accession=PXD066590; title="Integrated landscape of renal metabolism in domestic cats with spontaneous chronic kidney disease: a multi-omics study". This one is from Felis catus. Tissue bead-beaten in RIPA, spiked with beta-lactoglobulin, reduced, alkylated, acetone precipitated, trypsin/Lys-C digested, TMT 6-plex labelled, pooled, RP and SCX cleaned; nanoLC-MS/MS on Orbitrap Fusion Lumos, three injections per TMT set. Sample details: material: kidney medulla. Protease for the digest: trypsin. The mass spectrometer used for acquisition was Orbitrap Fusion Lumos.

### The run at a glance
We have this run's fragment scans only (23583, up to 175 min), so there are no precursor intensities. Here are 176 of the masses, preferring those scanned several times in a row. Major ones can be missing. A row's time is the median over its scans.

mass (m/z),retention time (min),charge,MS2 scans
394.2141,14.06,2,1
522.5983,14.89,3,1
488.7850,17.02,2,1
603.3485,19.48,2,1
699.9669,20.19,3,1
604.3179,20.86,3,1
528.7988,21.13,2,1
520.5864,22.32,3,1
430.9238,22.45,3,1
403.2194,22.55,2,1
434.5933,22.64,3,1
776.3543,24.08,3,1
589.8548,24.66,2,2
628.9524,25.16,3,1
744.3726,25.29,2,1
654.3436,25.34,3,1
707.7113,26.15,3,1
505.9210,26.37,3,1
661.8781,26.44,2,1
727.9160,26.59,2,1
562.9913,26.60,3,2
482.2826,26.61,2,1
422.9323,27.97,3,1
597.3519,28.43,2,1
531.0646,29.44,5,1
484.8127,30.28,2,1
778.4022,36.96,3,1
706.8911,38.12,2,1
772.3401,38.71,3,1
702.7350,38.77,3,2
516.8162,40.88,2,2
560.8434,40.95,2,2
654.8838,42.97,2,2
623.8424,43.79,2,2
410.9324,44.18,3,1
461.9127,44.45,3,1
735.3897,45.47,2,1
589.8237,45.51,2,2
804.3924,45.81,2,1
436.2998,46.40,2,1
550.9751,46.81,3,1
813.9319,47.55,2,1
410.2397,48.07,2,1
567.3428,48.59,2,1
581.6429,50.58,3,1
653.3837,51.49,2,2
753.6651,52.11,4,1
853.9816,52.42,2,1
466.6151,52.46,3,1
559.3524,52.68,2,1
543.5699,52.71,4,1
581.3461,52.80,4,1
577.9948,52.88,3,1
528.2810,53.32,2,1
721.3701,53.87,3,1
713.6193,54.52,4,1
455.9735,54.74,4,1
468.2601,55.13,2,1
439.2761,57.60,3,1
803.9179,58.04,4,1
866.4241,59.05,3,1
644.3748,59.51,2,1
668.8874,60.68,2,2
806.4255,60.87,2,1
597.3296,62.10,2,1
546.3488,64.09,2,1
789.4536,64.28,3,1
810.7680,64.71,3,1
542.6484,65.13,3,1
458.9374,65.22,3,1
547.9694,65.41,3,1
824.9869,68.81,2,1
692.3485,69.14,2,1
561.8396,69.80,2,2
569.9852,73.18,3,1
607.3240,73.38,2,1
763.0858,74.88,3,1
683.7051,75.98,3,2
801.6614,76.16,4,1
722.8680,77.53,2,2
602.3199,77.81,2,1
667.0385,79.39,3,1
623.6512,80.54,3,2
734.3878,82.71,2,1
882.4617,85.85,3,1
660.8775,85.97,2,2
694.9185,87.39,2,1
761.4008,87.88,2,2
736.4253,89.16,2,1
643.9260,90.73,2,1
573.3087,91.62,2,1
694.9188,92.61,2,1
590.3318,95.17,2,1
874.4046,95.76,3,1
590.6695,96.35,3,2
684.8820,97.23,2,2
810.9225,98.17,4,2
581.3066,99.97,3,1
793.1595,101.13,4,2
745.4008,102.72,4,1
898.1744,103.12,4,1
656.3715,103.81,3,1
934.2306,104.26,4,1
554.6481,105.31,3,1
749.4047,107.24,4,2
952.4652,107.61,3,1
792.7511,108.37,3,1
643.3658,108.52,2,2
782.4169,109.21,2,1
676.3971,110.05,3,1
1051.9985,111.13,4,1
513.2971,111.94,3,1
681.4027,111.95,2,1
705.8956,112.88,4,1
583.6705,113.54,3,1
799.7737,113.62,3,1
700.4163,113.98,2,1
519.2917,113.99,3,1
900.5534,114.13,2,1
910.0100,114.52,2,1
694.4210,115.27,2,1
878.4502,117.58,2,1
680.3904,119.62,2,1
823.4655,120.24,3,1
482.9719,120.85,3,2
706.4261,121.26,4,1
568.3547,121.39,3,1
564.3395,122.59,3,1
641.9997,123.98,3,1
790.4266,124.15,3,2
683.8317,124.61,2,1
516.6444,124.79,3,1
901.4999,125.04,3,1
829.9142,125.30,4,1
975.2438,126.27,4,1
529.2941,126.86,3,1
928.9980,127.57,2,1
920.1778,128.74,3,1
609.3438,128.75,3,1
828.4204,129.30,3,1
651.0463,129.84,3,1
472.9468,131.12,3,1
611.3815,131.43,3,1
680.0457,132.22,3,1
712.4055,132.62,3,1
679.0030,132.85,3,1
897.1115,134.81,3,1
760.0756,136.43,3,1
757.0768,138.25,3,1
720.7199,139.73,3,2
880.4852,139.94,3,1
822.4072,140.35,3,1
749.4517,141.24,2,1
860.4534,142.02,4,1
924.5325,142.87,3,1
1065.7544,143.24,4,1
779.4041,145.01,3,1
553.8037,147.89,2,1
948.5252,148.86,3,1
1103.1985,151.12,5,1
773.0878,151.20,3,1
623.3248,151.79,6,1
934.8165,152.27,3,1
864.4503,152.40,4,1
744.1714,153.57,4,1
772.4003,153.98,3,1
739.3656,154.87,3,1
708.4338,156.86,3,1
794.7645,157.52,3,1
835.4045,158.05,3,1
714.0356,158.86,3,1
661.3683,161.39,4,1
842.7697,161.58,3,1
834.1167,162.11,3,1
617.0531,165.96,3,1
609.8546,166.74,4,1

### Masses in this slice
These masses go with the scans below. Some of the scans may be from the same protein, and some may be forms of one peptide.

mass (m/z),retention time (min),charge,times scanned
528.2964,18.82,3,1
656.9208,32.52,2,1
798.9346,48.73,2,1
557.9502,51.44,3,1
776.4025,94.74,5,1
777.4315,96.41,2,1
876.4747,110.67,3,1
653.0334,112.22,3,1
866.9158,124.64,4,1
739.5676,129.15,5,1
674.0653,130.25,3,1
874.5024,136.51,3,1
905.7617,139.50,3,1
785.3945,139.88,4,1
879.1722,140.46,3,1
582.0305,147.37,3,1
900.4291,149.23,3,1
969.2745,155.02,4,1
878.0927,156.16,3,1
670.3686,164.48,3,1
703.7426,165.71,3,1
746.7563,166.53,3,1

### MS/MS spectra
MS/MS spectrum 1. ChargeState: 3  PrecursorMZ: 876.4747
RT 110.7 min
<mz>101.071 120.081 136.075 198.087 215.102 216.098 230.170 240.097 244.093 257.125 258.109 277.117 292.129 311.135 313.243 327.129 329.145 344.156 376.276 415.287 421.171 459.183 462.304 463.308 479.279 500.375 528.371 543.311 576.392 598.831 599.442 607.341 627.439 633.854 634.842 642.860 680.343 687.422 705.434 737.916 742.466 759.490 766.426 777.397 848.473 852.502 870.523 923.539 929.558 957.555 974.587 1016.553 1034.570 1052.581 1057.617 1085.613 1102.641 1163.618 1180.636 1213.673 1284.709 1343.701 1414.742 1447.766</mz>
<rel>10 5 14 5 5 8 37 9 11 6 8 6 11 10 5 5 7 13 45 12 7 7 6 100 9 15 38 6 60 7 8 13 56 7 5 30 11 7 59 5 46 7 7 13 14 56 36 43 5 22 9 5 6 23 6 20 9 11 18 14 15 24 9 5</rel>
Top hit: no peptide assigned

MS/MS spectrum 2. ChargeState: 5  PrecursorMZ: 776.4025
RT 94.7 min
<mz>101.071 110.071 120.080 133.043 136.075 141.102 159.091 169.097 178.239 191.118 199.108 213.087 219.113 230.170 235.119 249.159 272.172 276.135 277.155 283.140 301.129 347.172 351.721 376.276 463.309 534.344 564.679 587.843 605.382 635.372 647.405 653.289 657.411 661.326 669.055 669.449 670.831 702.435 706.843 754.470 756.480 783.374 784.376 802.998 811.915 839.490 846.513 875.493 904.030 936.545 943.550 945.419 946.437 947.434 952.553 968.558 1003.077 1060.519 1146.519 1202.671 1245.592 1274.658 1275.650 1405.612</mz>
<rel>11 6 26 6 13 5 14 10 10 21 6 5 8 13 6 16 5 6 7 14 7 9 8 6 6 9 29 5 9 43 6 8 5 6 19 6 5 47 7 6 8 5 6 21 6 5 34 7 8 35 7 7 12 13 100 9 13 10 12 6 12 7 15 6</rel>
Top hit: AFQFVETHGEVC(+57.02)PANWTPDSPTIK(+229.16)PHPAASK(+229.16), near certain, 99%
Protein: Thioredoxin-dependent peroxide reductase, mitochondrial (PRDX3, A0ABI7WRS3)
Annotation: y_14 2+ = 952.553, y_5 = 702.435, y_14 3+ = 635.372, y_7 = 936.545, y_12 2+ = 846.513, y_12 3+ = 564.679, Imm-F = 120.080, a_2 = 191.118, y_11 2+ = 802.998, y_15 3+ = 669.055, internal-PAN = 283.140, Imm-W = 159.091, y_15 2+ = 1003.077, cleaved tag = 230.170, b_10 = 1146.519, b_11 = 1245.592, Imm-Q = 101.071, internal-PA = 169.097, y_3 = 534.344, y_4 = 605.382, b_3 = 347.172, b_2 = 219.113, y_5 2+ = 351.721, y_13 2+ = 904.030, internal-NW = 301.129, y_14-H2O 2+ = 943.550, internal-FQ = 276.135, Imm-H = 110.071, internal-PH = 235.119, y_2 = 463.309, y_10 2+ = 754.470, internal-TP = 199.108, y_8 2+ = 647.405, y_1 = 376.276, internal-PTIK(+229.16) = 669.449, b_12 = 1405.612, Imm-C(cam) = 133.043, y_6 = 839.490, internal-PD = 213.087, internal-PA-CO = 141.102

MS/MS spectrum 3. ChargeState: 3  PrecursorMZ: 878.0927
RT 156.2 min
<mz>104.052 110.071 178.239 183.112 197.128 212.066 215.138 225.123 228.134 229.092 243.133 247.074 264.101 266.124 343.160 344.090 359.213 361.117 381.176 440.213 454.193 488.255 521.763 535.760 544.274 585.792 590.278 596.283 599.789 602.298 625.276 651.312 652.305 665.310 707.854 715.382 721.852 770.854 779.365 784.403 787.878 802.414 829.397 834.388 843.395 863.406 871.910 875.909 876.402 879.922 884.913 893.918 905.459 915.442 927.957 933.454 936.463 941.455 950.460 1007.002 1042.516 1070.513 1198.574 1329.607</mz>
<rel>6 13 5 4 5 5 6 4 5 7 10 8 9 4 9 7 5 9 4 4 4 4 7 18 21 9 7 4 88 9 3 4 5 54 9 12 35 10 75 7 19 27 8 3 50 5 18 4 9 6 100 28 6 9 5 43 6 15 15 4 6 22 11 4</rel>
Top hit: (+229.16)-EENLSMHQMLDQTLLELNNM, near certain, 99%
Protein: Tropomyosin 1 (TPM1, A0ABI7YX75)
Annotation: b_13-H2O 2+ = 884.913, b_8 2+ = 599.789, b_11 2+ = 779.365, b_9 2+ = 665.310, b_12 2+ = 843.395, b_6 = 933.454, b_10 2+ = 721.852, b_13 2+ = 893.918, b_5 = 802.414, b_7 = 1070.513, b_7 2+ = 535.760, b_14-H2O 2+ = 941.455, b_14 2+ = 950.460, Imm-H = 110.071, b_4 = 715.382, b_8 = 1198.574, b_11-NH3 2+ = 770.854, internal-LE = 243.133, b_6-H2O = 915.442, b_3 = 602.298, y_2 = 264.101, y_3-NH3 = 361.117, y_2-NH3 = 247.074, internal-NN = 229.092, b_5-H2O = 784.403, internal-TL = 215.138, a_6 = 905.459, a_7 = 1042.516, Imm-M = 104.052, internal-TL-H2O = 197.128, internal-NL = 228.134, b_1 = 359.213, b_2 = 488.255, b_9 = 1329.607, internal-LE-H2O = 225.123, internal-HQ = 266.124, b_15 2+ = 1007.002, b_12-H2O 2+ = 834.388

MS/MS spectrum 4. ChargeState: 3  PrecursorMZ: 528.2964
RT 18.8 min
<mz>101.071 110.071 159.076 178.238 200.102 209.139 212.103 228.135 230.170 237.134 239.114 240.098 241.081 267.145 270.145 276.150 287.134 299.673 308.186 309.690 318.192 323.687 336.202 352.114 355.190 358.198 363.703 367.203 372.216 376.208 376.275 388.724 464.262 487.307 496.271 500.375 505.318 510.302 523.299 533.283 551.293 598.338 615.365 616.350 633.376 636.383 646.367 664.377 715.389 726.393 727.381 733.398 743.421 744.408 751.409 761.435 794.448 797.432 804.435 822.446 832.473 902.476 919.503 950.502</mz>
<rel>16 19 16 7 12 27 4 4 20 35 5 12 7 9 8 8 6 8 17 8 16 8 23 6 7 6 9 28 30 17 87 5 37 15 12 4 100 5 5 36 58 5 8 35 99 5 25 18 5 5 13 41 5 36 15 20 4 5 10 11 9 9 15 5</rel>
Top hit: HVVQSISAQQEK(+229.16), near certain, 99%
Protein: ATP synthase subunit b (ATP5PB, A0ABI7Z181)
Annotation: y_2 = 505.318, y_3 = 633.376, y_1 = 376.275, b_5 = 551.293, b_7-H2O = 733.398, b_4 = 464.262, b_5-H2O = 533.283, y_4-NH3 = 744.408, b_2 = 237.134, y_3-NH3 = 616.350, y_4-H2O 2+ = 372.216, b_7-H2O 2+ = 367.203, a_2 = 209.139, b_6-H2O = 646.367, b_3 = 336.202, y_4 = 761.435, cleaved tag = 230.170, Imm-H = 110.071, b_6 = 664.377, y_3-H2O 2+ = 308.186, b_7 2+ = 376.208, Imm-Q = 101.071, internal-SA = 159.076, b_3-H2O = 318.192, b_7 = 751.409, y_6 = 919.503, y_2-H2O = 487.307, internal-AQ = 200.102, b_8 = 822.446, b_8-H2O = 804.435, y_5 = 832.473, y_6-NH3 = 902.476, b_5-H2O 2+ = 267.145, y_3-H2O = 615.365, b_5 2+ = 276.150, b_6-H2O 2+ = 323.687, internal-SAQ = 287.134, b_9 = 950.502, a_5 = 523.299, y_4-H2O = 743.421, a_6 = 636.383, internal-VQ = 228.135, a_8 = 794.448

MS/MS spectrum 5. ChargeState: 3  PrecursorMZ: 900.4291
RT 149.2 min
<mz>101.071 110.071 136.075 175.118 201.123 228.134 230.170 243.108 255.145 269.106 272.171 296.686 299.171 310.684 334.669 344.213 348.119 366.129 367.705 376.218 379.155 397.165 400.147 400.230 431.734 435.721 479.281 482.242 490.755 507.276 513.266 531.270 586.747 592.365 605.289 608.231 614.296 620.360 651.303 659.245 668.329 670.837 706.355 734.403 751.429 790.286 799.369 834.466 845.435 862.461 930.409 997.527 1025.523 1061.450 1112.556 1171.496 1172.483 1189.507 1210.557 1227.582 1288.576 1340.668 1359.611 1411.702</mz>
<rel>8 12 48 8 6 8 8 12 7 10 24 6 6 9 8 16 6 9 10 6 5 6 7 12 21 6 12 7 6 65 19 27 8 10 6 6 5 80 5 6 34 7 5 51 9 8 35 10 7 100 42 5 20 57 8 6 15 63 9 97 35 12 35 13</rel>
Top hit: (+229.16)-NYINQYSDIAVQMMMHMQPR, near certain, 99%
Protein: Prosaposin (PSAP, A0ABI7YHN0)
Annotation: b_5 = 862.461, b_8 = 1227.582, b_3 = 620.360, b_2 = 507.276, y_9 = 1189.507, y_8 = 1061.450, b_4 = 734.403, Imm-Y = 136.075, y_7 = 930.409, y_10 = 1288.576, y_6 = 799.369, y_11 = 1359.611, y_5 = 668.329, y_4 = 531.270, y_2 = 272.171, b_6 = 1025.523, b_1 = 344.213, y_9-NH3 = 1172.483, b_10 = 1411.702, y_3 = 400.230, Imm-H = 110.071, internal-NQ = 243.108, b_9 = 1340.668, a_2 = 479.281, internal-MH = 269.106, a_3 = 592.365, a_5 = 834.466, b_8-NH3 = 1210.557, internal-YSD = 366.129, internal-IN = 228.134, y_1 = 175.118, Imm-Q = 101.071, b_7 = 1112.556, cleaved tag = 230.170, y_5 2+ = 334.669, y_9-NH3 2+ = 586.747, internal-MMH = 400.147, b_5-NH3 = 845.435, y_2-NH3 = 255.145, internal-HMQ = 397.165, internal-YSD-H2O = 348.119, internal-AVQ = 299.171, a_6 = 997.527, y_5-NH3 = 651.303

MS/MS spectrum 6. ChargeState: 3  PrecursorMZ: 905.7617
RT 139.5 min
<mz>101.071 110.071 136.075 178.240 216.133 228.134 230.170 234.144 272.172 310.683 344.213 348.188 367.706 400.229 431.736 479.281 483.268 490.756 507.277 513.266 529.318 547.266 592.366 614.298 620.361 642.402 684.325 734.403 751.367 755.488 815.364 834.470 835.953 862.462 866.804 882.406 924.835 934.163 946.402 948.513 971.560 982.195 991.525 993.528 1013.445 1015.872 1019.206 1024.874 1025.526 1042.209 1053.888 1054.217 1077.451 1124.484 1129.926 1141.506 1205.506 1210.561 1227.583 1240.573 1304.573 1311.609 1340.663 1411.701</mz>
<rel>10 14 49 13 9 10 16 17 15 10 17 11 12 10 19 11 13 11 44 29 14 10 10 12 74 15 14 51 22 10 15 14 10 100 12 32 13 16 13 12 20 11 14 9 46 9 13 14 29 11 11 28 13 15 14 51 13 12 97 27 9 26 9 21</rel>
Against scan 5, this peptide measures about 16.00 Da heavier. Recurring here: scan 5's b_4, b_5, b_6, b_8, b_9, b_10, y_2 and y_3. Shifted by that mass: that scan's y_4 to 547.266, y_5 to 684.325, y_6 to 815.364, y_7 to 946.402, y_8 to 1077.451.
Top hit: (+229.16)-NYINQYSDIAVQMMMHM(+15.99)QPR, near certain, 99%
Protein: Prosaposin (PSAP, A0ABI7YHN0)
Annotation: b_5 = 862.462, b_8 = 1227.583, b_3 = 620.361, b_4 = 734.403, y_9-CH4SO = 1141.506, Imm-Y = 136.075, y_8-CH4SO = 1013.445, b_2 = 507.277, y_7-CH4SO = 882.406, b_6 = 1025.526, y_10-CH4SO = 1240.573, y_11-CH4SO = 1311.609, y_6-CH4SO = 751.367, b_10 = 1411.701, b_1 = 344.213, cleaved tag = 230.170, y_6 = 815.364, y_2 = 272.172, Imm-H = 110.071, y_5 = 684.325, a_5 = 834.470, y_8 = 1077.451, y_7 = 946.402, y_9 = 1205.506, y_4-CH4SO = 483.268, b_8-NH3 = 1210.561, a_2 = 479.281, internal-IN = 228.134, a_3 = 592.366, y_3 = 400.229, Imm-Q = 101.071, y_4 = 547.266, y_10 = 1304.573, b_9 = 1340.663

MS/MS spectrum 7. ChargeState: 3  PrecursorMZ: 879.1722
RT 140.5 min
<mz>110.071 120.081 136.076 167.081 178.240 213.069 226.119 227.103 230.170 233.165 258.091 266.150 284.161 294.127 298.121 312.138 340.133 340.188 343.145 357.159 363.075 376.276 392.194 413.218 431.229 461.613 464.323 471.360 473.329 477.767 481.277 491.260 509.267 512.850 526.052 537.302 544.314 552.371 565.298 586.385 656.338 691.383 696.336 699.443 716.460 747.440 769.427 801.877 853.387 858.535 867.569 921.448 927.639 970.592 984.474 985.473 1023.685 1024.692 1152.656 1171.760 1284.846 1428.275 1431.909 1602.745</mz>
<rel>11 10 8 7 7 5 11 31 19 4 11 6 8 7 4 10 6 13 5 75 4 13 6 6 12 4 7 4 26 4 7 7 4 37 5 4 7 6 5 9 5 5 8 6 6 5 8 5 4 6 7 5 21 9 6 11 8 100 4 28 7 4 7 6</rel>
Top hit: C(+57.02)PVPEIPGAPSVFIFPPK(+229.16)PK(+229.16), near certain, 99%
Protein: a variant or close relative of Ig-like domain-containing protein (A0ABI7Y1J8)
Annotation: y_5 = 1024.692, b_3 = 357.159, y_5 2+ = 512.850, internal-PE = 227.103, y_6 = 1171.760, y_2 = 473.329, y_4 = 927.639, cleaved tag = 230.170, y_1 = 376.276, internal-PEI = 340.188, internal-PSVF = 431.229, internal-PGA = 226.119, b_2 = 258.091, Imm-F = 120.081, y_6 2+ = 586.385, y_14 2+ = 970.592, b_6 = 696.336, internal-PSV = 284.161, y_4 2+ = 464.323, y_7 = 1284.846, internal-PSVFI = 544.314, y_8 = 1431.909, internal-FPPK(+229.16) = 699.443, y_8 2+ = 716.460, internal-PSV-H2O = 266.150, internal-PPK(+229.16) = 552.371, internal-PEIPGA = 565.298, b_9 = 921.448, internal-PSVFIF = 691.383

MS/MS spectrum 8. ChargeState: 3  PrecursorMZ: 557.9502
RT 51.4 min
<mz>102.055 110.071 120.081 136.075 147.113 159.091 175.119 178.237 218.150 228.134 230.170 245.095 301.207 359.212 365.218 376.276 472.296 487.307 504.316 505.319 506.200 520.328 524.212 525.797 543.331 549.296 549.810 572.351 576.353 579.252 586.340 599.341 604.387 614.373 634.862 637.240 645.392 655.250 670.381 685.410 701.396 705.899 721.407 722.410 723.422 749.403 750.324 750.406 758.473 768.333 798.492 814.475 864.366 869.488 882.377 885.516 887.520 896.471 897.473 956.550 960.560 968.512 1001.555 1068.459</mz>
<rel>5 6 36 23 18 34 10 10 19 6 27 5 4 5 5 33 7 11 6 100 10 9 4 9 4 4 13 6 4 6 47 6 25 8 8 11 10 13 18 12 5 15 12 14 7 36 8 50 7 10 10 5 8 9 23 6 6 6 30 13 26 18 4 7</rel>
Top hit: EQEHMINWVEK(+229.16), near certain, 99%
Protein: ATP synthase subunit b (ATP5PB, A0ABI7Z181)
Annotation: y_2 = 505.319, Imm-W = 159.091, y_1 = 376.276, cleaved tag = 230.170, y_3 = 604.387, b_7 = 882.377, b_5 = 655.250, b_5-H2O = 637.240, y_2-H2O = 487.307, b_4-H2O = 506.200, b_6 = 768.333, b_7-H2O = 864.366, b_6-H2O = 750.324, b_8 = 1068.459, Imm-H = 110.071, a_1 = 102.055, b_4 = 524.212

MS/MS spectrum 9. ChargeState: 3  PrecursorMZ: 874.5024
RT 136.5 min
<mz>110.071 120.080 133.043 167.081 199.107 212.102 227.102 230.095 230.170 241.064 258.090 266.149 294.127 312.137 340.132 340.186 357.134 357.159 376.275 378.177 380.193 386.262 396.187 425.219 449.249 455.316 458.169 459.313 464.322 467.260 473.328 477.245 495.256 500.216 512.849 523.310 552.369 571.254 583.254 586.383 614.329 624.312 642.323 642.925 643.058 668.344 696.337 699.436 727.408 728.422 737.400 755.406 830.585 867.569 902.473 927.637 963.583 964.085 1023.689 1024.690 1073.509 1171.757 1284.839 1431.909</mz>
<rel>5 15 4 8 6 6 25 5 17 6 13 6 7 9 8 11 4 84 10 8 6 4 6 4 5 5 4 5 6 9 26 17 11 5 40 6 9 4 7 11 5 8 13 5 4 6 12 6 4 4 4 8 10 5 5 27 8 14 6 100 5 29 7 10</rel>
Top hit: C(+57.02)PVPEIPGGPSVFIFPPK(+229.16)PK(+229.16), near certain, 99%
Protein: a variant or close relative of Ig-like domain-containing protein (A0ABI7Y1J8)
Annotation: y_5 = 1024.690, b_3 = 357.159, y_5 2+ = 512.849, y_6 = 1171.757, y_4 = 927.637, y_2 = 473.328, internal-PE = 227.102, cleaved tag = 230.170, Imm-F = 120.080, y_14 2+ isotope = 964.085, b_2 = 258.090, b_6 = 696.337, y_6 2+ = 586.383, internal-PEI = 340.186, internal-PGGPSV = 495.256, y_8 = 1431.909, y_1 = 376.275, y_3 = 830.585, internal-PPK(+229.16) = 552.369, y_14 2+ = 963.583, y_7 = 1284.839, b_5 = 583.254, internal-PGG = 212.102, a_6 = 668.344, y_4 2+ = 464.322, internal-PGGPS = 396.187, internal-FPPK(+229.16) = 699.436, internal-PE-CO = 199.107, a_2 = 230.095, b_11-H2O = 1073.509, y_2-H2O = 455.316, y_7 2+ = 642.925, a_1 = 133.043

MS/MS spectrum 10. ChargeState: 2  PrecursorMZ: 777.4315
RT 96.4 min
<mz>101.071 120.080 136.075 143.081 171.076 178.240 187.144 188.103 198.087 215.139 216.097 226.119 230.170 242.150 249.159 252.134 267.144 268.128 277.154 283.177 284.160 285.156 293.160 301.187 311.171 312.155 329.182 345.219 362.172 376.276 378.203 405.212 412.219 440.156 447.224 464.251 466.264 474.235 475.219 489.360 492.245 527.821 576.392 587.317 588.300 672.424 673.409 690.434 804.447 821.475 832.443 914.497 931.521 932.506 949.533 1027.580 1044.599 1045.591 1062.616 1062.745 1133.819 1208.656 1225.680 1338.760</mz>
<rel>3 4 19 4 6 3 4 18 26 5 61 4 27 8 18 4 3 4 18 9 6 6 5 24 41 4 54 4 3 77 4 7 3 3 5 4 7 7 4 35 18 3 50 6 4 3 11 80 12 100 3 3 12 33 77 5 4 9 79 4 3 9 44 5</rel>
Top hit: NTLYLQMNSLK(+229.16), likely, 80%; else NTIYLQMNSLK(+229.16), long shot, 15%
Mass alone cannot separate the I and L versions.
Protein: Ig-like domain-containing protein (A0ABI7Y1J8)
Annotation, assuming the first: y_5 = 821.475, y_4 = 690.434, y_7 = 1062.616, y_6 = 949.533, y_1 = 376.276, b_2 = 216.097, b_3 = 329.182, y_3 = 576.392, y_8 = 1225.680, b_3-H2O = 311.171, y_2 = 489.360, y_6-NH3 = 932.506, cleaved tag = 230.170, b_2-H2O = 198.087, a_3 = 301.187, Imm-Y = 136.075, internal-LY = 277.154, b_4 = 492.245, internal-LY-CO = 249.159, a_2 = 188.103, y_6-H2O = 931.521, y_5-NH3 = 804.447, y_4-NH3 = 673.409, y_7-NH3 = 1045.591, y_8-NH3 = 1208.656, internal-LQ = 242.150, internal-YLQ = 405.212, b_4-H2O = 474.235, y_6-H2O 2+ = 466.264, b_5-H2O = 587.317, internal-TL = 215.139, y_9 = 1338.760, internal-TLY = 378.203, y_7-H2O = 1044.599, a_4 = 464.251, b_4-NH3 = 475.219, b_3-NH3 = 312.155, internal-TL-CO = 187.144, b_5-NH3 = 588.300, Imm-Q = 101.071, y_4-H2O = 672.424

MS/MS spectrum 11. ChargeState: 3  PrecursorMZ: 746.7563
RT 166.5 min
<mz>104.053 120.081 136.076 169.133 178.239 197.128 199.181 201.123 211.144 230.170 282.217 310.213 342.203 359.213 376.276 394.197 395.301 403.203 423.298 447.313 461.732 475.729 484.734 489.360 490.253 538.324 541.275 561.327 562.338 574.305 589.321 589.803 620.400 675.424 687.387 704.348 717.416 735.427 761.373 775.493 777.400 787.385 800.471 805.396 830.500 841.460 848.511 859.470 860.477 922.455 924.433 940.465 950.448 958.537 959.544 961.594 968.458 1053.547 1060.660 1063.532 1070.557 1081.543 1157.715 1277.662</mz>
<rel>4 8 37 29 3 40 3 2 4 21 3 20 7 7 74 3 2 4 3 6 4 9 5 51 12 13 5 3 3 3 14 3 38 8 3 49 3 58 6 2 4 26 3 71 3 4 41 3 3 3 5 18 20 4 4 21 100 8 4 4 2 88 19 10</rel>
Top hit: (+229.16)-EMVDTYLPVILDMIK(+229.16), near certain, 99%
Protein: Prosaposin (PSAP, A0ABI7YHN0)
Annotation: b_6 = 968.458, b_7 = 1081.543, y_1 = 376.276, b_5 = 805.396, y_4 = 735.427, y_2 = 489.360, b_4 = 704.348, y_5 = 848.511, internal-PV = 197.128, y_3 = 620.400, Imm-Y = 136.076, internal-PV-CO = 169.133, b_5-H2O = 787.385, cleaved tag = 230.170, y_6 = 961.594, b_6-H2O = 950.448, internal-LPV = 310.213, y_8 = 1157.715, a_6 = 940.465, b_3 = 589.321, internal-PVILD = 538.324, b_2 = 490.253, b_9 = 1277.662, a_7 = 1053.547, b_1 = 359.213, internal-ILD = 342.203, y_7 = 1060.660, Imm-M = 104.053, internal-LP = 211.144, b_7-H2O = 1063.532, a_5 = 777.400, a_3 = 561.327, y_5-H2O = 830.500, y_4-H2O = 717.416, internal-LPVI = 423.298

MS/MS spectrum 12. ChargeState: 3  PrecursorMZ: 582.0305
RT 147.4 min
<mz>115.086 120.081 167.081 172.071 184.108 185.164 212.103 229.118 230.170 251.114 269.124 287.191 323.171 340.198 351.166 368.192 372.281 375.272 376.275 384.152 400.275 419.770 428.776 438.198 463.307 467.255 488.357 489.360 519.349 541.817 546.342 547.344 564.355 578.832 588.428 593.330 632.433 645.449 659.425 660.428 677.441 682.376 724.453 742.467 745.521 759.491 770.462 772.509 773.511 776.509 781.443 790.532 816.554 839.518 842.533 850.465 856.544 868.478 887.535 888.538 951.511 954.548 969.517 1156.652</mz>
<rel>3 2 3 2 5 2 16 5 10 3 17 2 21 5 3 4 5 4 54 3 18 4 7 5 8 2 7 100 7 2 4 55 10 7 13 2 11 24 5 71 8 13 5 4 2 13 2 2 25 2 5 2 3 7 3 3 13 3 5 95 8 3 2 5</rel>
Top hit: (+229.16)-GLFIIDPNGVIK(+229.16), near certain, 99%
Protein: Thioredoxin-dependent peroxide reductase, mitochondrial (PRDX3, A0ABI7WRS3)
Annotation: y_2 = 489.360, b_6 = 888.538, b_4 = 660.428, b_3 = 547.344, y_1 = 376.275, b_5 = 773.511, y_4 = 645.449, b_2 = 400.275, internal-PNG = 269.124, internal-PN = 212.103, y_5 = 759.491, y_6 = 856.544, y_3 = 588.428, a_4 = 632.433, cleaved tag = 230.170, y_6-NH3 = 839.518, a_3 = 519.349, y_6 2+ = 428.776, b_9 = 1156.652, internal-PN-CO = 184.108, a_2 = 372.281, internal-ID = 229.118, y_5-NH3 = 742.467, internal-PNGV = 368.192, y_7-NH3 = 954.548, internal-DPNG = 384.152, b_1 = 287.191, a_5 = 745.521, Imm-F = 120.081, internal-NG = 172.071
Likely also present: (+229.16)-FFSAVSTVLTSK(+229.16), charge 3, m/z 582.35; its peaks: y_2 = 463.307, y_3 = 564.355, y_4 = 677.441, b_4 = 682.376, y_5 = 776.509, b_5 = 781.443, b_6 = 868.478

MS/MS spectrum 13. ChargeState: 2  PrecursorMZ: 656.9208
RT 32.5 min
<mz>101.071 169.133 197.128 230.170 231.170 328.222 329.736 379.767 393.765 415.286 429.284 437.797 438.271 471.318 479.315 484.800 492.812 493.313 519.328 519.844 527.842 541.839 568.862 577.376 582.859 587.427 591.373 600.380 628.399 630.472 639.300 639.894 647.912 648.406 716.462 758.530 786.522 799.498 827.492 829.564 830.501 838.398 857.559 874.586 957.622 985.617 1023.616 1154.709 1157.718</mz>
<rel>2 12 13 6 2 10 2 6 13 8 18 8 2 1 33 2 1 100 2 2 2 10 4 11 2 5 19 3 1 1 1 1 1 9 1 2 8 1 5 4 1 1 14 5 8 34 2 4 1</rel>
Top hit: (+229.16)-K(+229.16)AQAQPVL, near certain, 99%
Protein: ATP synthase subunit b (ATP5PB, A0ABI7Z181)
Annotation: b_5 2+ = 493.313, b_5 = 985.617, b_7 2+ = 591.373, b_4 2+ = 429.284, b_4 = 857.559, internal-PV = 197.128, internal-PV-CO = 169.133, y_3 = 328.222, b_6 2+ = 541.839, precursor-NH3 2+ = 648.406, a_5 = 957.622, b_3 = 786.522, cleaved tag = 230.170, b_1 = 587.427, a_4 = 829.564, y_2 = 231.170, y_4-H2O = 438.271, b_7-NH3 2+ = 582.859, Imm-Q = 101.071, b_5-NH3 2+ = 484.800, a_3 = 758.530, precursor-H2O 2+ = 647.912, a_2 = 630.472

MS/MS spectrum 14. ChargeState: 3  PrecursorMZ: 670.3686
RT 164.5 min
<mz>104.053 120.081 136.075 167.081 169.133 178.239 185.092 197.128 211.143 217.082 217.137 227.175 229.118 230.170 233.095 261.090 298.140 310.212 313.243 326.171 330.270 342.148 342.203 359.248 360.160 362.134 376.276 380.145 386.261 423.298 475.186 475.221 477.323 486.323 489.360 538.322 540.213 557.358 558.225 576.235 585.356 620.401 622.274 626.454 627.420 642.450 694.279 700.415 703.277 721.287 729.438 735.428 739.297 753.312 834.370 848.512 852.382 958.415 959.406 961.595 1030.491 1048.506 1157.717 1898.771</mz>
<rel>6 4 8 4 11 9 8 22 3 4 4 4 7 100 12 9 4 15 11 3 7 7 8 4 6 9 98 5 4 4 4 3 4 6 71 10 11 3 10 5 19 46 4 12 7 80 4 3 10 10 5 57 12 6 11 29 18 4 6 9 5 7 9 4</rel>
Relative to scan 11, the neutral mass is about 229.16 Da lighter. Recurring here: scan 11's y_1, y_2, y_3, y_4, y_5, y_6 and y_8. Shifted by that mass: that scan's b_2 to 261.090, b_3 to 360.160, b_4 to 475.186, b_5 to 576.235, b_6 to 739.297.
Top hit: EMVDTYLPVILDMIK(+229.16), near certain, 99%
Protein: Prosaposin (PSAP, A0ABI7YHN0)
Annotation: cleaved tag = 230.170, y_1 = 376.276, y_2 = 489.360, y_4 = 735.428, y_3 = 620.401, y_5 = 848.512, internal-PV = 197.128, b_7 = 852.382, internal-LPV = 310.212, b_6 = 739.297, a_2 = 233.095, b_7-H2O = 834.370, internal-PV-CO = 169.133, internal-PVILD = 538.322, b_5-H2O = 558.225, b_6-H2O = 721.287, y_6 = 961.595, internal-DTY-H2O = 362.134, b_2 = 261.090, y_8 = 1157.717, internal-ILD = 342.203, Imm-Y = 136.075, b_3-H2O = 342.148, b_9 = 1048.506, internal-LD = 229.118, Imm-M = 104.053, b_3 = 360.160, internal-DTY = 380.145, b_9-H2O = 1030.491, b_5 = 576.235, y_1-NH3 = 359.248, b_4 = 475.186, internal-DT = 217.082, internal-LPVI = 423.298, internal-IL = 227.175, internal-LP = 211.143

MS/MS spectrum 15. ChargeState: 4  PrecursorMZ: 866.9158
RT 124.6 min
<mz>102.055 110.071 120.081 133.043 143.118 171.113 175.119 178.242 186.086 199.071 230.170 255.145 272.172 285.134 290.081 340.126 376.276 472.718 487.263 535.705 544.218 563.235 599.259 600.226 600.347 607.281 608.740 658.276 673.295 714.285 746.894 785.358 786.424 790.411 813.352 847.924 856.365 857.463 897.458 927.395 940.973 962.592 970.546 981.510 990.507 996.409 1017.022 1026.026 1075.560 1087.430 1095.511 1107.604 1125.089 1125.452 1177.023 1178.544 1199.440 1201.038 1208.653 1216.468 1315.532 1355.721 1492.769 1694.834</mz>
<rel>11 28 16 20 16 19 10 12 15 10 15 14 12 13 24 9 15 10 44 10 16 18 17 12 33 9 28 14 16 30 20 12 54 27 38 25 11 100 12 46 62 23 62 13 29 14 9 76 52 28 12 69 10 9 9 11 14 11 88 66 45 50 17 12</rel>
Top hit: ANEFHDVNC(+57.02)EVVAVSVDSHFTHLAWINTPR, near certain, 99%
Protein: Thioredoxin-dependent peroxide reductase, mitochondrial (PRDX3, A0ABI7WRS3)
Annotation: y_7 = 857.463, y_10 = 1208.653, y_18 2+ = 1026.026, y_9 = 1107.604, b_10 = 1216.468, y_8 = 970.546, y_16 2+ = 940.973, y_6 = 786.424, y_19 2+ = 1075.560, y_11 = 1355.721, b_8 = 927.395, b_11 = 1315.532, y_4 = 487.263, b_7 = 813.352, y_5 = 600.347, b_6 = 714.285, y_17 2+ = 990.507, Imm-H = 110.071, b_9 = 1087.430, b_10 2+ = 608.740, y_13 2+ = 790.411, y_14 2+ = 847.924, internal-C(+57.02)E = 290.081, y_12 2+ = 746.894, Imm-C(cam) = 133.043, internal-VA = 171.113, y_12 = 1492.769, b_5 = 599.259, Imm-F = 120.081, b_9 2+ = 544.218, internal-VA-CO = 143.118, b_2 = 186.086, b_10-NH3 = 1199.440, b_11 2+ = 658.276, y_2-NH3 = 255.145, y_17-H2O 2+ = 981.510, internal-FH = 285.134, y_14 = 1694.834, b_10-NH3 2+ = 600.226, y_15 2+ = 897.458, y_2 = 272.172, a_7 = 785.358, Imm-E = 102.055, b_9-NH3 2+ = 535.705, y_20 2+ = 1125.089, y_1 = 175.119, y_18-H2O 2+ = 1017.022, internal-DSH = 340.126

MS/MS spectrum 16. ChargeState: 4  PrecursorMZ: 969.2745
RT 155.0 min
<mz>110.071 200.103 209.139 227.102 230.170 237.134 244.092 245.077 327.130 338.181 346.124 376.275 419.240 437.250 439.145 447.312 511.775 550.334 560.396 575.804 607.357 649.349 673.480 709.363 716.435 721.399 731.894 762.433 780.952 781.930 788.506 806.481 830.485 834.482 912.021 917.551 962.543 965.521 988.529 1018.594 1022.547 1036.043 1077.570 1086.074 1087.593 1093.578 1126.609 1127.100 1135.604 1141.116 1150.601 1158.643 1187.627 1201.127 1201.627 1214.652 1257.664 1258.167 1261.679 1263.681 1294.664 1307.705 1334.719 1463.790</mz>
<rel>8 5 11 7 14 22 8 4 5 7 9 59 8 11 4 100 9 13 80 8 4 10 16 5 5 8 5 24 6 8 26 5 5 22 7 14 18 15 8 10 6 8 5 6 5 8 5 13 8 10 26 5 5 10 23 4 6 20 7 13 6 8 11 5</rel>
Top hit: HVTVIGGGLMGAGIAQVAAATGHTVMLVDQTEDILAK(+229.16), near certain, 99%
Protein: 3-hydroxyacyl-CoA dehydrogenase (HADH, A0ABI7YC58)
Annotation: y_2 = 447.312, y_3 = 560.396, y_1 = 376.275, y_5 = 788.506, b_13 = 1150.601, b_26 2+ isotope = 1201.627, b_9 = 834.482, b_2 = 237.134, y_4 = 673.480, b_10 = 965.521, cleaved tag = 230.170, y_6 = 917.551, b_14 = 1263.681, b_5 = 550.334, b_25-NH3 2+ = 1127.100, b_4 = 437.250, b_15 = 1334.719, a_2 = 209.139, y_7 = 1018.594, b_26 2+ = 1201.127, internal-TED = 346.124, b_11 2+ = 511.775, b_8 = 721.399, internal-DQ = 244.092, b_4-H2O = 419.240, b_25 2+ = 1135.604, b_12 = 1093.578, b_13 2+ = 575.804, Imm-H = 110.071, y_9 = 1261.679, b_3 = 338.181, b_24 2+ = 1086.074, b_11 = 1022.547, b_27 2+ = 1257.664, internal-AQ = 200.103, b_16 2+ = 731.894, a_9 = 806.481, b_25-H2O 2+ = 1126.609, b_6 = 607.357, internal-ED = 245.077

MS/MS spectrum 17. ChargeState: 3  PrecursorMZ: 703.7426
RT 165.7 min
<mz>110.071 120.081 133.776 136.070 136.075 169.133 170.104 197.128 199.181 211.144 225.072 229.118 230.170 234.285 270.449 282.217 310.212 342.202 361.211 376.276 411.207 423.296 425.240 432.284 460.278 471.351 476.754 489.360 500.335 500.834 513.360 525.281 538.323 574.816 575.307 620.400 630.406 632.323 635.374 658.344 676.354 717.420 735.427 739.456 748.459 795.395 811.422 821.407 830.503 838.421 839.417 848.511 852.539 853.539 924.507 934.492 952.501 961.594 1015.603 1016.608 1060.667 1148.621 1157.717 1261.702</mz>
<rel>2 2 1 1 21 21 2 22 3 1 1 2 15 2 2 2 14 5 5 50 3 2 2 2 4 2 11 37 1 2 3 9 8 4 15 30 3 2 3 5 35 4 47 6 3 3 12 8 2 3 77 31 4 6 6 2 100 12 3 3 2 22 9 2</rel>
Against scan 14, the neutral mass is about 100.12 Da heavier. The peaks in common include scan 14's y_1, y_2, y_3, y_4, y_5, y_6 and y_8. Moved by the same mass: scan 14's b_2 to 361.211 (b_1 here), b_3 to 460.278 (b_2 here), b_4 to 575.307 (b_3 here), b_5 to 676.354 (b_4 here), b_6 to 839.417 (b_5 here).
Top hit: (+229.16)-MVDTYLPVILDMIK(+229.16), near certain, 99%
Protein: Prosaposin (PSAP, A0ABI7YHN0)
Annotation: b_6 = 952.501, b_5 = 839.417, y_1 = 376.276, y_4 = 735.427, y_2 = 489.360, b_4 = 676.354, y_5 = 848.511, y_3 = 620.400, internal-PV = 197.128, b_8 = 1148.621, internal-PV-CO = 169.133, Imm-Y = 136.075, b_3 = 575.307, cleaved tag = 230.170, internal-LPV = 310.212, a_5 = 811.422, y_6 = 961.594, y_8 = 1157.717, b_5-H2O = 821.407, internal-PVILD = 538.323, a_6 = 924.507, internal-ILD = 342.202, b_4-H2O = 658.344, b_1 = 361.211, b_2 = 460.278, y_4-H2O = 717.420, internal-LPVI = 423.296, internal-LD = 229.118, b_6-H2O = 934.492, b_9 = 1261.702, y_7 = 1060.667, y_5-H2O = 830.503, a_2 = 432.284, y_2-H2O = 471.351, internal-LP = 211.144

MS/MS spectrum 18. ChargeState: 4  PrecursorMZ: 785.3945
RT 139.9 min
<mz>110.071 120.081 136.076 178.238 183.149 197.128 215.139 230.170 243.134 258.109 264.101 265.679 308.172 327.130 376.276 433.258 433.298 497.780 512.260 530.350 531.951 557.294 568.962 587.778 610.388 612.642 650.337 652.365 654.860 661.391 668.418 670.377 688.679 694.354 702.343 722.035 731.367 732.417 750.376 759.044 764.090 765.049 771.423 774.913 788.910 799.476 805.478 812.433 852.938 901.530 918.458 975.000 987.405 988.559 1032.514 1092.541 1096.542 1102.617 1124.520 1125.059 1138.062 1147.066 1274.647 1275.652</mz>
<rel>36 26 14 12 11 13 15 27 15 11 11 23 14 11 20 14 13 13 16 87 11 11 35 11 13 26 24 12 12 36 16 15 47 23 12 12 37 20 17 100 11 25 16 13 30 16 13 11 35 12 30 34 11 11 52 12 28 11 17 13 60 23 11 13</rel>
Against scan 3, the neutral mass is about 506.29 Da heavier. Shared peaks include that scan's y_2. Shifted by that mass, divided by the ion's charge: that scan's b_7 2+ to 788.910 (b_12 2+ here), b_8 2+ to 852.938 (b_13 2+ here), b_9 2+ to 918.458 (b_14 2+ here), b_10 2+ to 975.000 (b_15 2+ here), b_11 2+ to 1032.514 (b_16 2+ here).
Top hit: VAHAK(+229.16)EENLSMHQMLDQTLLELNNM, near certain, 99%
Protein: Tropomyosin 1 (TPM1, A0ABI7YX75)
Annotation: b_18-H2O 2+ = 1138.062, b_16 2+ = 1032.514, b_16 3+ = 688.679, b_17 3+ = 731.367, Imm-H = 110.071, b_13 3+ = 568.962, b_13 2+ = 852.938, b_15 2+ = 975.000, b_14 2+ = 918.458, b_12 2+ = 788.910, b_17 2+ = 1096.542, cleaved tag = 230.170, b_14 3+ = 612.642, b_18 3+ = 765.049, b_15 3+ = 650.337, b_18 2+ = 1147.066, internal-LE = 243.134, internal-TL = 215.139, b_6 2+ = 433.258, b_3 = 308.172, b_7 2+ = 497.780, internal-TL-H2O = 197.128, b_10 2+ = 654.860, y_2 = 264.101

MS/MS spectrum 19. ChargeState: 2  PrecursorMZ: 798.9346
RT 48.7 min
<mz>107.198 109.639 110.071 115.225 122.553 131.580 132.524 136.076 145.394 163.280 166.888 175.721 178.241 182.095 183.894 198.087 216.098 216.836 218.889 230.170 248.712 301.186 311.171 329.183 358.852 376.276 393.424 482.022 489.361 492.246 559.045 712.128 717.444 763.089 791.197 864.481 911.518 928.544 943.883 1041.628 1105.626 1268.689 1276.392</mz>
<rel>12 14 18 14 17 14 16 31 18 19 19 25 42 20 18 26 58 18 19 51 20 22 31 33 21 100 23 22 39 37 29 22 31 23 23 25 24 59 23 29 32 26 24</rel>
Top hit: NTLYLQM(+15.99)NNLK(+229.16), near certain, 99%
Protein: a variant or close relative of Ig-like domain-containing protein (A0ABI7Y1J8)
Annotation: y_1 = 376.276, y_6-CH4SO = 928.544, b_2 = 216.098, cleaved tag = 230.170, y_2 = 489.361, b_4 = 492.246, b_3 = 329.183, y_7 = 1105.626, Imm-Y = 136.076, y_4 = 717.444, b_3-H2O = 311.171, y_7-CH4SO = 1041.628, b_2-H2O = 198.087, y_8 = 1268.689, y_5 = 864.481, a_3 = 301.186

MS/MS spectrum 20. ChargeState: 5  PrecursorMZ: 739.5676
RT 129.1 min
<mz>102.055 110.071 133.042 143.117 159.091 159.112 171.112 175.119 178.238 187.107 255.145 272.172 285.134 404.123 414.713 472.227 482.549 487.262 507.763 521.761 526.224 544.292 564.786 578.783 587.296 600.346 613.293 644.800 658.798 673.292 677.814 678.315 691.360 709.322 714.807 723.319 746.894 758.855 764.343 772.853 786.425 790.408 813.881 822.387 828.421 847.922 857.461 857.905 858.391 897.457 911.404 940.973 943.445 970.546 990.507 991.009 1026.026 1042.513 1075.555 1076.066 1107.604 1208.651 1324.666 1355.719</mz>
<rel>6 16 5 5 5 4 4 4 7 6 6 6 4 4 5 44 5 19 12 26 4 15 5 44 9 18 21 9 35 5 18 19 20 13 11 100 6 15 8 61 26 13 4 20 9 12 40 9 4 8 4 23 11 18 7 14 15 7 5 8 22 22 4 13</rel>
Compared with scan 15, the neutral mass is about 229.17 Da heavier. Recurring here: that scan's y_12 2+, y_13 2+, y_14 2+, y_15 2+, y_16 2+, y_17 2+, y_18 2+ and y_19 2+. Shifted by that mass, divided by the ion's charge: scan 15's b_5 to 828.421, b_6 to 943.445, b_7 to 1042.513, b_9 2+ to 658.798, b_10 2+ to 723.319.
Top hit: (+229.16)-ANEFHDVNC(+57.02)EVVAVSVDSHFTHLAWINTPR, near certain, 99%
Protein: Thioredoxin-dependent peroxide reductase, mitochondrial (PRDX3, A0ABI7WRS3)
Annotation: b_10 2+ = 723.319, b_11 2+ = 772.853, b_8 2+ = 578.783, b_6 2+ = 472.227, y_7 = 857.461, b_9 2+ = 658.798, y_6 = 786.425, b_7 2+ = 521.761, y_16 2+ = 940.973, y_9 = 1107.604, y_10 = 1208.651, b_4 = 691.360, b_12 2+ = 822.387, y_4 = 487.262, y_5 = 600.346, y_8 = 970.546, Imm-H = 110.071, b_3 = 544.292, y_18 2+ = 1026.026, y_17 2+ isotope = 991.009, y_11 = 1355.719, y_13 2+ = 790.408, y_14 2+ = 847.922, b_6 = 943.445, b_10-NH3 2+ = 714.807, b_13 2+ = 857.905, b_5 = 828.421, y_19 2+ isotope = 1076.066, y_15 2+ = 897.457, b_11-NH3 2+ = 764.343, b_7 = 1042.513, y_17 2+ = 990.507, internal-VS = 187.107, y_2 = 272.172, Imm-E = 102.055, y_2-NH3 = 255.145, y_12 2+ = 746.894, internal-VA-CO = 143.117, y_19 2+ = 1075.555, Imm-W = 159.091, Imm-C(cam) = 133.042, b_5 2+ = 414.713, internal-VS-CO = 159.112, internal-VA = 171.112, internal-NC(+57.02)E = 404.123, b_12-NH3 2+ = 813.881, y_1 = 175.119, internal-FH = 285.134

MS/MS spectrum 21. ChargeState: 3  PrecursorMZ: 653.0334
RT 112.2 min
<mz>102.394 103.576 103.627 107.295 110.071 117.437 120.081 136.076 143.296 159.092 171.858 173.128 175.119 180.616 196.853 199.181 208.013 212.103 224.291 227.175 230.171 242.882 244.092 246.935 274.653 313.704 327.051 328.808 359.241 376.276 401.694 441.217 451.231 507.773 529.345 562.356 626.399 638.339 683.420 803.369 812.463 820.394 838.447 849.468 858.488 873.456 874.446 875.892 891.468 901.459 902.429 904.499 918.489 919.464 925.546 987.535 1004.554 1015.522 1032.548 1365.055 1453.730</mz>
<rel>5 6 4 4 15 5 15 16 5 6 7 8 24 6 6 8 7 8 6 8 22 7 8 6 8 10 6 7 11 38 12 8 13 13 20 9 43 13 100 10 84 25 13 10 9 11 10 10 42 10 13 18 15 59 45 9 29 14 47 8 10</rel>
Top hit: QISRDYGVLLEGPGIALR, near certain, 99%
Protein: Thioredoxin-dependent peroxide reductase, mitochondrial (PRDX3, A0ABI7WRS3)
Annotation: y_7 = 683.420, y_8 = 812.463, b_8 = 919.464, b_9 = 1032.548, y_9 = 925.546, y_6 = 626.399, a_8 = 891.468, a_9 = 1004.554, b_7 = 820.394, y_1 = 175.119, y_5 = 529.345, Imm-Y = 136.076, b_9-NH3 = 1015.522, b_9-H2O 2+ = 507.773, b_8-H2O 2+ = 451.231, b_8-NH3 = 902.429, b_7-H2O 2+ = 401.694, y_3 = 359.241, y_6 2+ = 313.704, b_8-H2O = 901.459, b_7-NH3 = 803.369, y_16-H2O 2+ = 849.468, internal-LL = 227.175, internal-LL-CO = 199.181, internal-GPG = 212.103

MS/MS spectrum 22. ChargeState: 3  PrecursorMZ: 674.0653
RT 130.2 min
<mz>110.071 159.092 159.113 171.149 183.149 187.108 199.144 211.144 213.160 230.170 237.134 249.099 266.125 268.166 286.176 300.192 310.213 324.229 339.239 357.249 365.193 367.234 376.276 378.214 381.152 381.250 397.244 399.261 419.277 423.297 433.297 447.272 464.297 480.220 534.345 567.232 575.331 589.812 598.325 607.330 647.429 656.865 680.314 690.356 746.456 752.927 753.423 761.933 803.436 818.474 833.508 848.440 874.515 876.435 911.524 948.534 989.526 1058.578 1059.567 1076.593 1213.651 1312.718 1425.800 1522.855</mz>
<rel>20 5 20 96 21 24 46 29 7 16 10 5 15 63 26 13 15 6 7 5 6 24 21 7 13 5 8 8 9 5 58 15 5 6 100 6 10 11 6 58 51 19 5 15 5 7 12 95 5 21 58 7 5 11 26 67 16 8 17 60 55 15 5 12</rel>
Top hit: VVSVLPIVHQDWLTGK(+229.16), near certain, 99%
Protein: a variant or close relative of Ig-like domain-containing protein (A0ABI7Y1J8)
Annotation: y_3 = 534.345, a_2 = 171.149, y_11 2+ = 761.933, y_6 = 948.534, b_3-H2O = 268.166, y_7 = 1076.593, y_8 2+ = 607.330, y_5 = 833.508, y_2 = 433.297, y_8 = 1213.651, y_4 = 647.429, b_2 = 199.144, internal-LP = 211.144, b_3 = 286.176, y_14 2+ = 911.524, b_4-H2O = 367.234, internal-VS = 187.108, y_12 2+ = 818.474, y_1 = 376.276, internal-LP-CO = 183.149, Imm-H = 110.071, internal-VS-CO = 159.113, y_9 2+ = 656.865, y_7-NH3 = 1059.567, cleaved tag = 230.170, internal-PIVHQD = 690.356, internal-PIVH = 447.272, y_9 = 1312.718, internal-HQ = 266.125, internal-VLP = 310.213, internal-HQD = 381.152, internal-SVL = 300.192, y_11-NH3 2+ = 753.423, y_11 = 1522.855, internal-PIVHQ = 575.331, internal-VH = 237.134, internal-VSVL = 399.261, y_7-H2O = 1058.578, internal-SVLP = 397.244, internal-VL = 213.160, y_11-H2O 2+ = 752.927, internal-VHQ = 365.193, y_8-H2O 2+ = 598.325, internal-VHQD = 480.220, internal-LPI = 324.229, internal-HQDW = 567.232, Imm-W = 159.092, internal-VLPI = 423.297, y_10 = 1425.800

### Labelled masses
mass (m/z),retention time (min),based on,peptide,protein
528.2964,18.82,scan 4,HVVQSISAQQEK(+229.16),ATP5PB
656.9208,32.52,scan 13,(+229.16)-K(+229.16)AQAQPVL,ATP5PB
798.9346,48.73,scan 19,NTLYLQM(+15.99)NNLK(+229.16),a variant or close relative of Ig-like domain-containing protein (A0ABI7Y1J8)
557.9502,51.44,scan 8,EQEHMINWVEK(+229.16),ATP5PB
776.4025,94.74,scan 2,AFQFVETHGEVC(+57.02)PANWTPDSPTIK(+229.16)PHPAASK(+229.16),PRDX3
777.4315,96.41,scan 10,NTLYLQMNSLK(+229.16) (I or L uncertain),Ig-like domain-containing protein (A0ABI7Y1J8)
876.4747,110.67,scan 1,no label,-
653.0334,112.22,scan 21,QISRDYGVLLEGPGIALR,PRDX3
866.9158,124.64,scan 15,ANEFHDVNC(+57.02)EVVAVSVDSHFTHLAWINTPR,PRDX3
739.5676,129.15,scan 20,(+229.16)-ANEFHDVNC(+57.02)EVVAVSVDSHFTHLAWINTPR,PRDX3
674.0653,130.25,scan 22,VVSVLPIVHQDWLTGK(+229.16),a variant or close relative of Ig-like domain-containing protein (A0ABI7Y1J8)
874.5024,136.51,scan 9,C(+57.02)PVPEIPGGPSVFIFPPK(+229.16)PK(+229.16),a variant or close relative of Ig-like domain-containing protein (A0ABI7Y1J8)
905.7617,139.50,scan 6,(+229.16)-NYINQYSDIAVQMMMHM(+15.99)QPR,PSAP
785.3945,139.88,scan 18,VAHAK(+229.16)EENLSMHQMLDQTLLELNNM,TPM1
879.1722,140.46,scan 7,C(+57.02)PVPEIPGAPSVFIFPPK(+229.16)PK(+229.16),a variant or close relative of Ig-like domain-containing protein (A0ABI7Y1J8)
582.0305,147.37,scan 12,(+229.16)-GLFIIDPNGVIK(+229.16),PRDX3
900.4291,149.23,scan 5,(+229.16)-NYINQYSDIAVQMMMHMQPR,PSAP
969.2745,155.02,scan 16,HVTVIGGGLMGAGIAQVAAATGHTVMLVDQTEDILAK(+229.16),HADH
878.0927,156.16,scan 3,(+229.16)-EENLSMHQMLDQTLLELNNM,TPM1
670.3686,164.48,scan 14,EMVDTYLPVILDMIK(+229.16),PSAP
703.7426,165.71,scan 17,(+229.16)-MVDTYLPVILDMIK(+229.16),PSAP
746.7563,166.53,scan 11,(+229.16)-EMVDTYLPVILDMIK(+229.16),PSAP

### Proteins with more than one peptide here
- Scans 2, 12, 15, 20 and 21: 4 peptides of Thioredoxin-dependent peroxide reductase, mitochondrial (PRDX3, A0ABI7WRS3). These scans cover residues 120-149, 168-197 and 219-249 of its 257 residues.
- Scans 3 and 18: 2 peptides of Tropomyosin 1 (TPM1, A0ABI7YX75). These scans cover residues 302-326 of its 326 residues.
- Scans 4, 8 and 13: 3 peptides of ATP synthase subunit b (ATP5PB, A0ABI7Z181). These scans cover residues 241-263 and 279-286 of its 286 residues.
- Scans 5, 6, 11, 14 and 17: 3 peptides of Prosaposin (PSAP, A0ABI7YHN0). These scans cover residues 155-169 and 290-309 of its 571 residues.
- Scans 7, 9, 10, 19 and 22: 5 peptides of Ig-like domain-containing protein (A0ABI7Y1J8) or of its close relatives.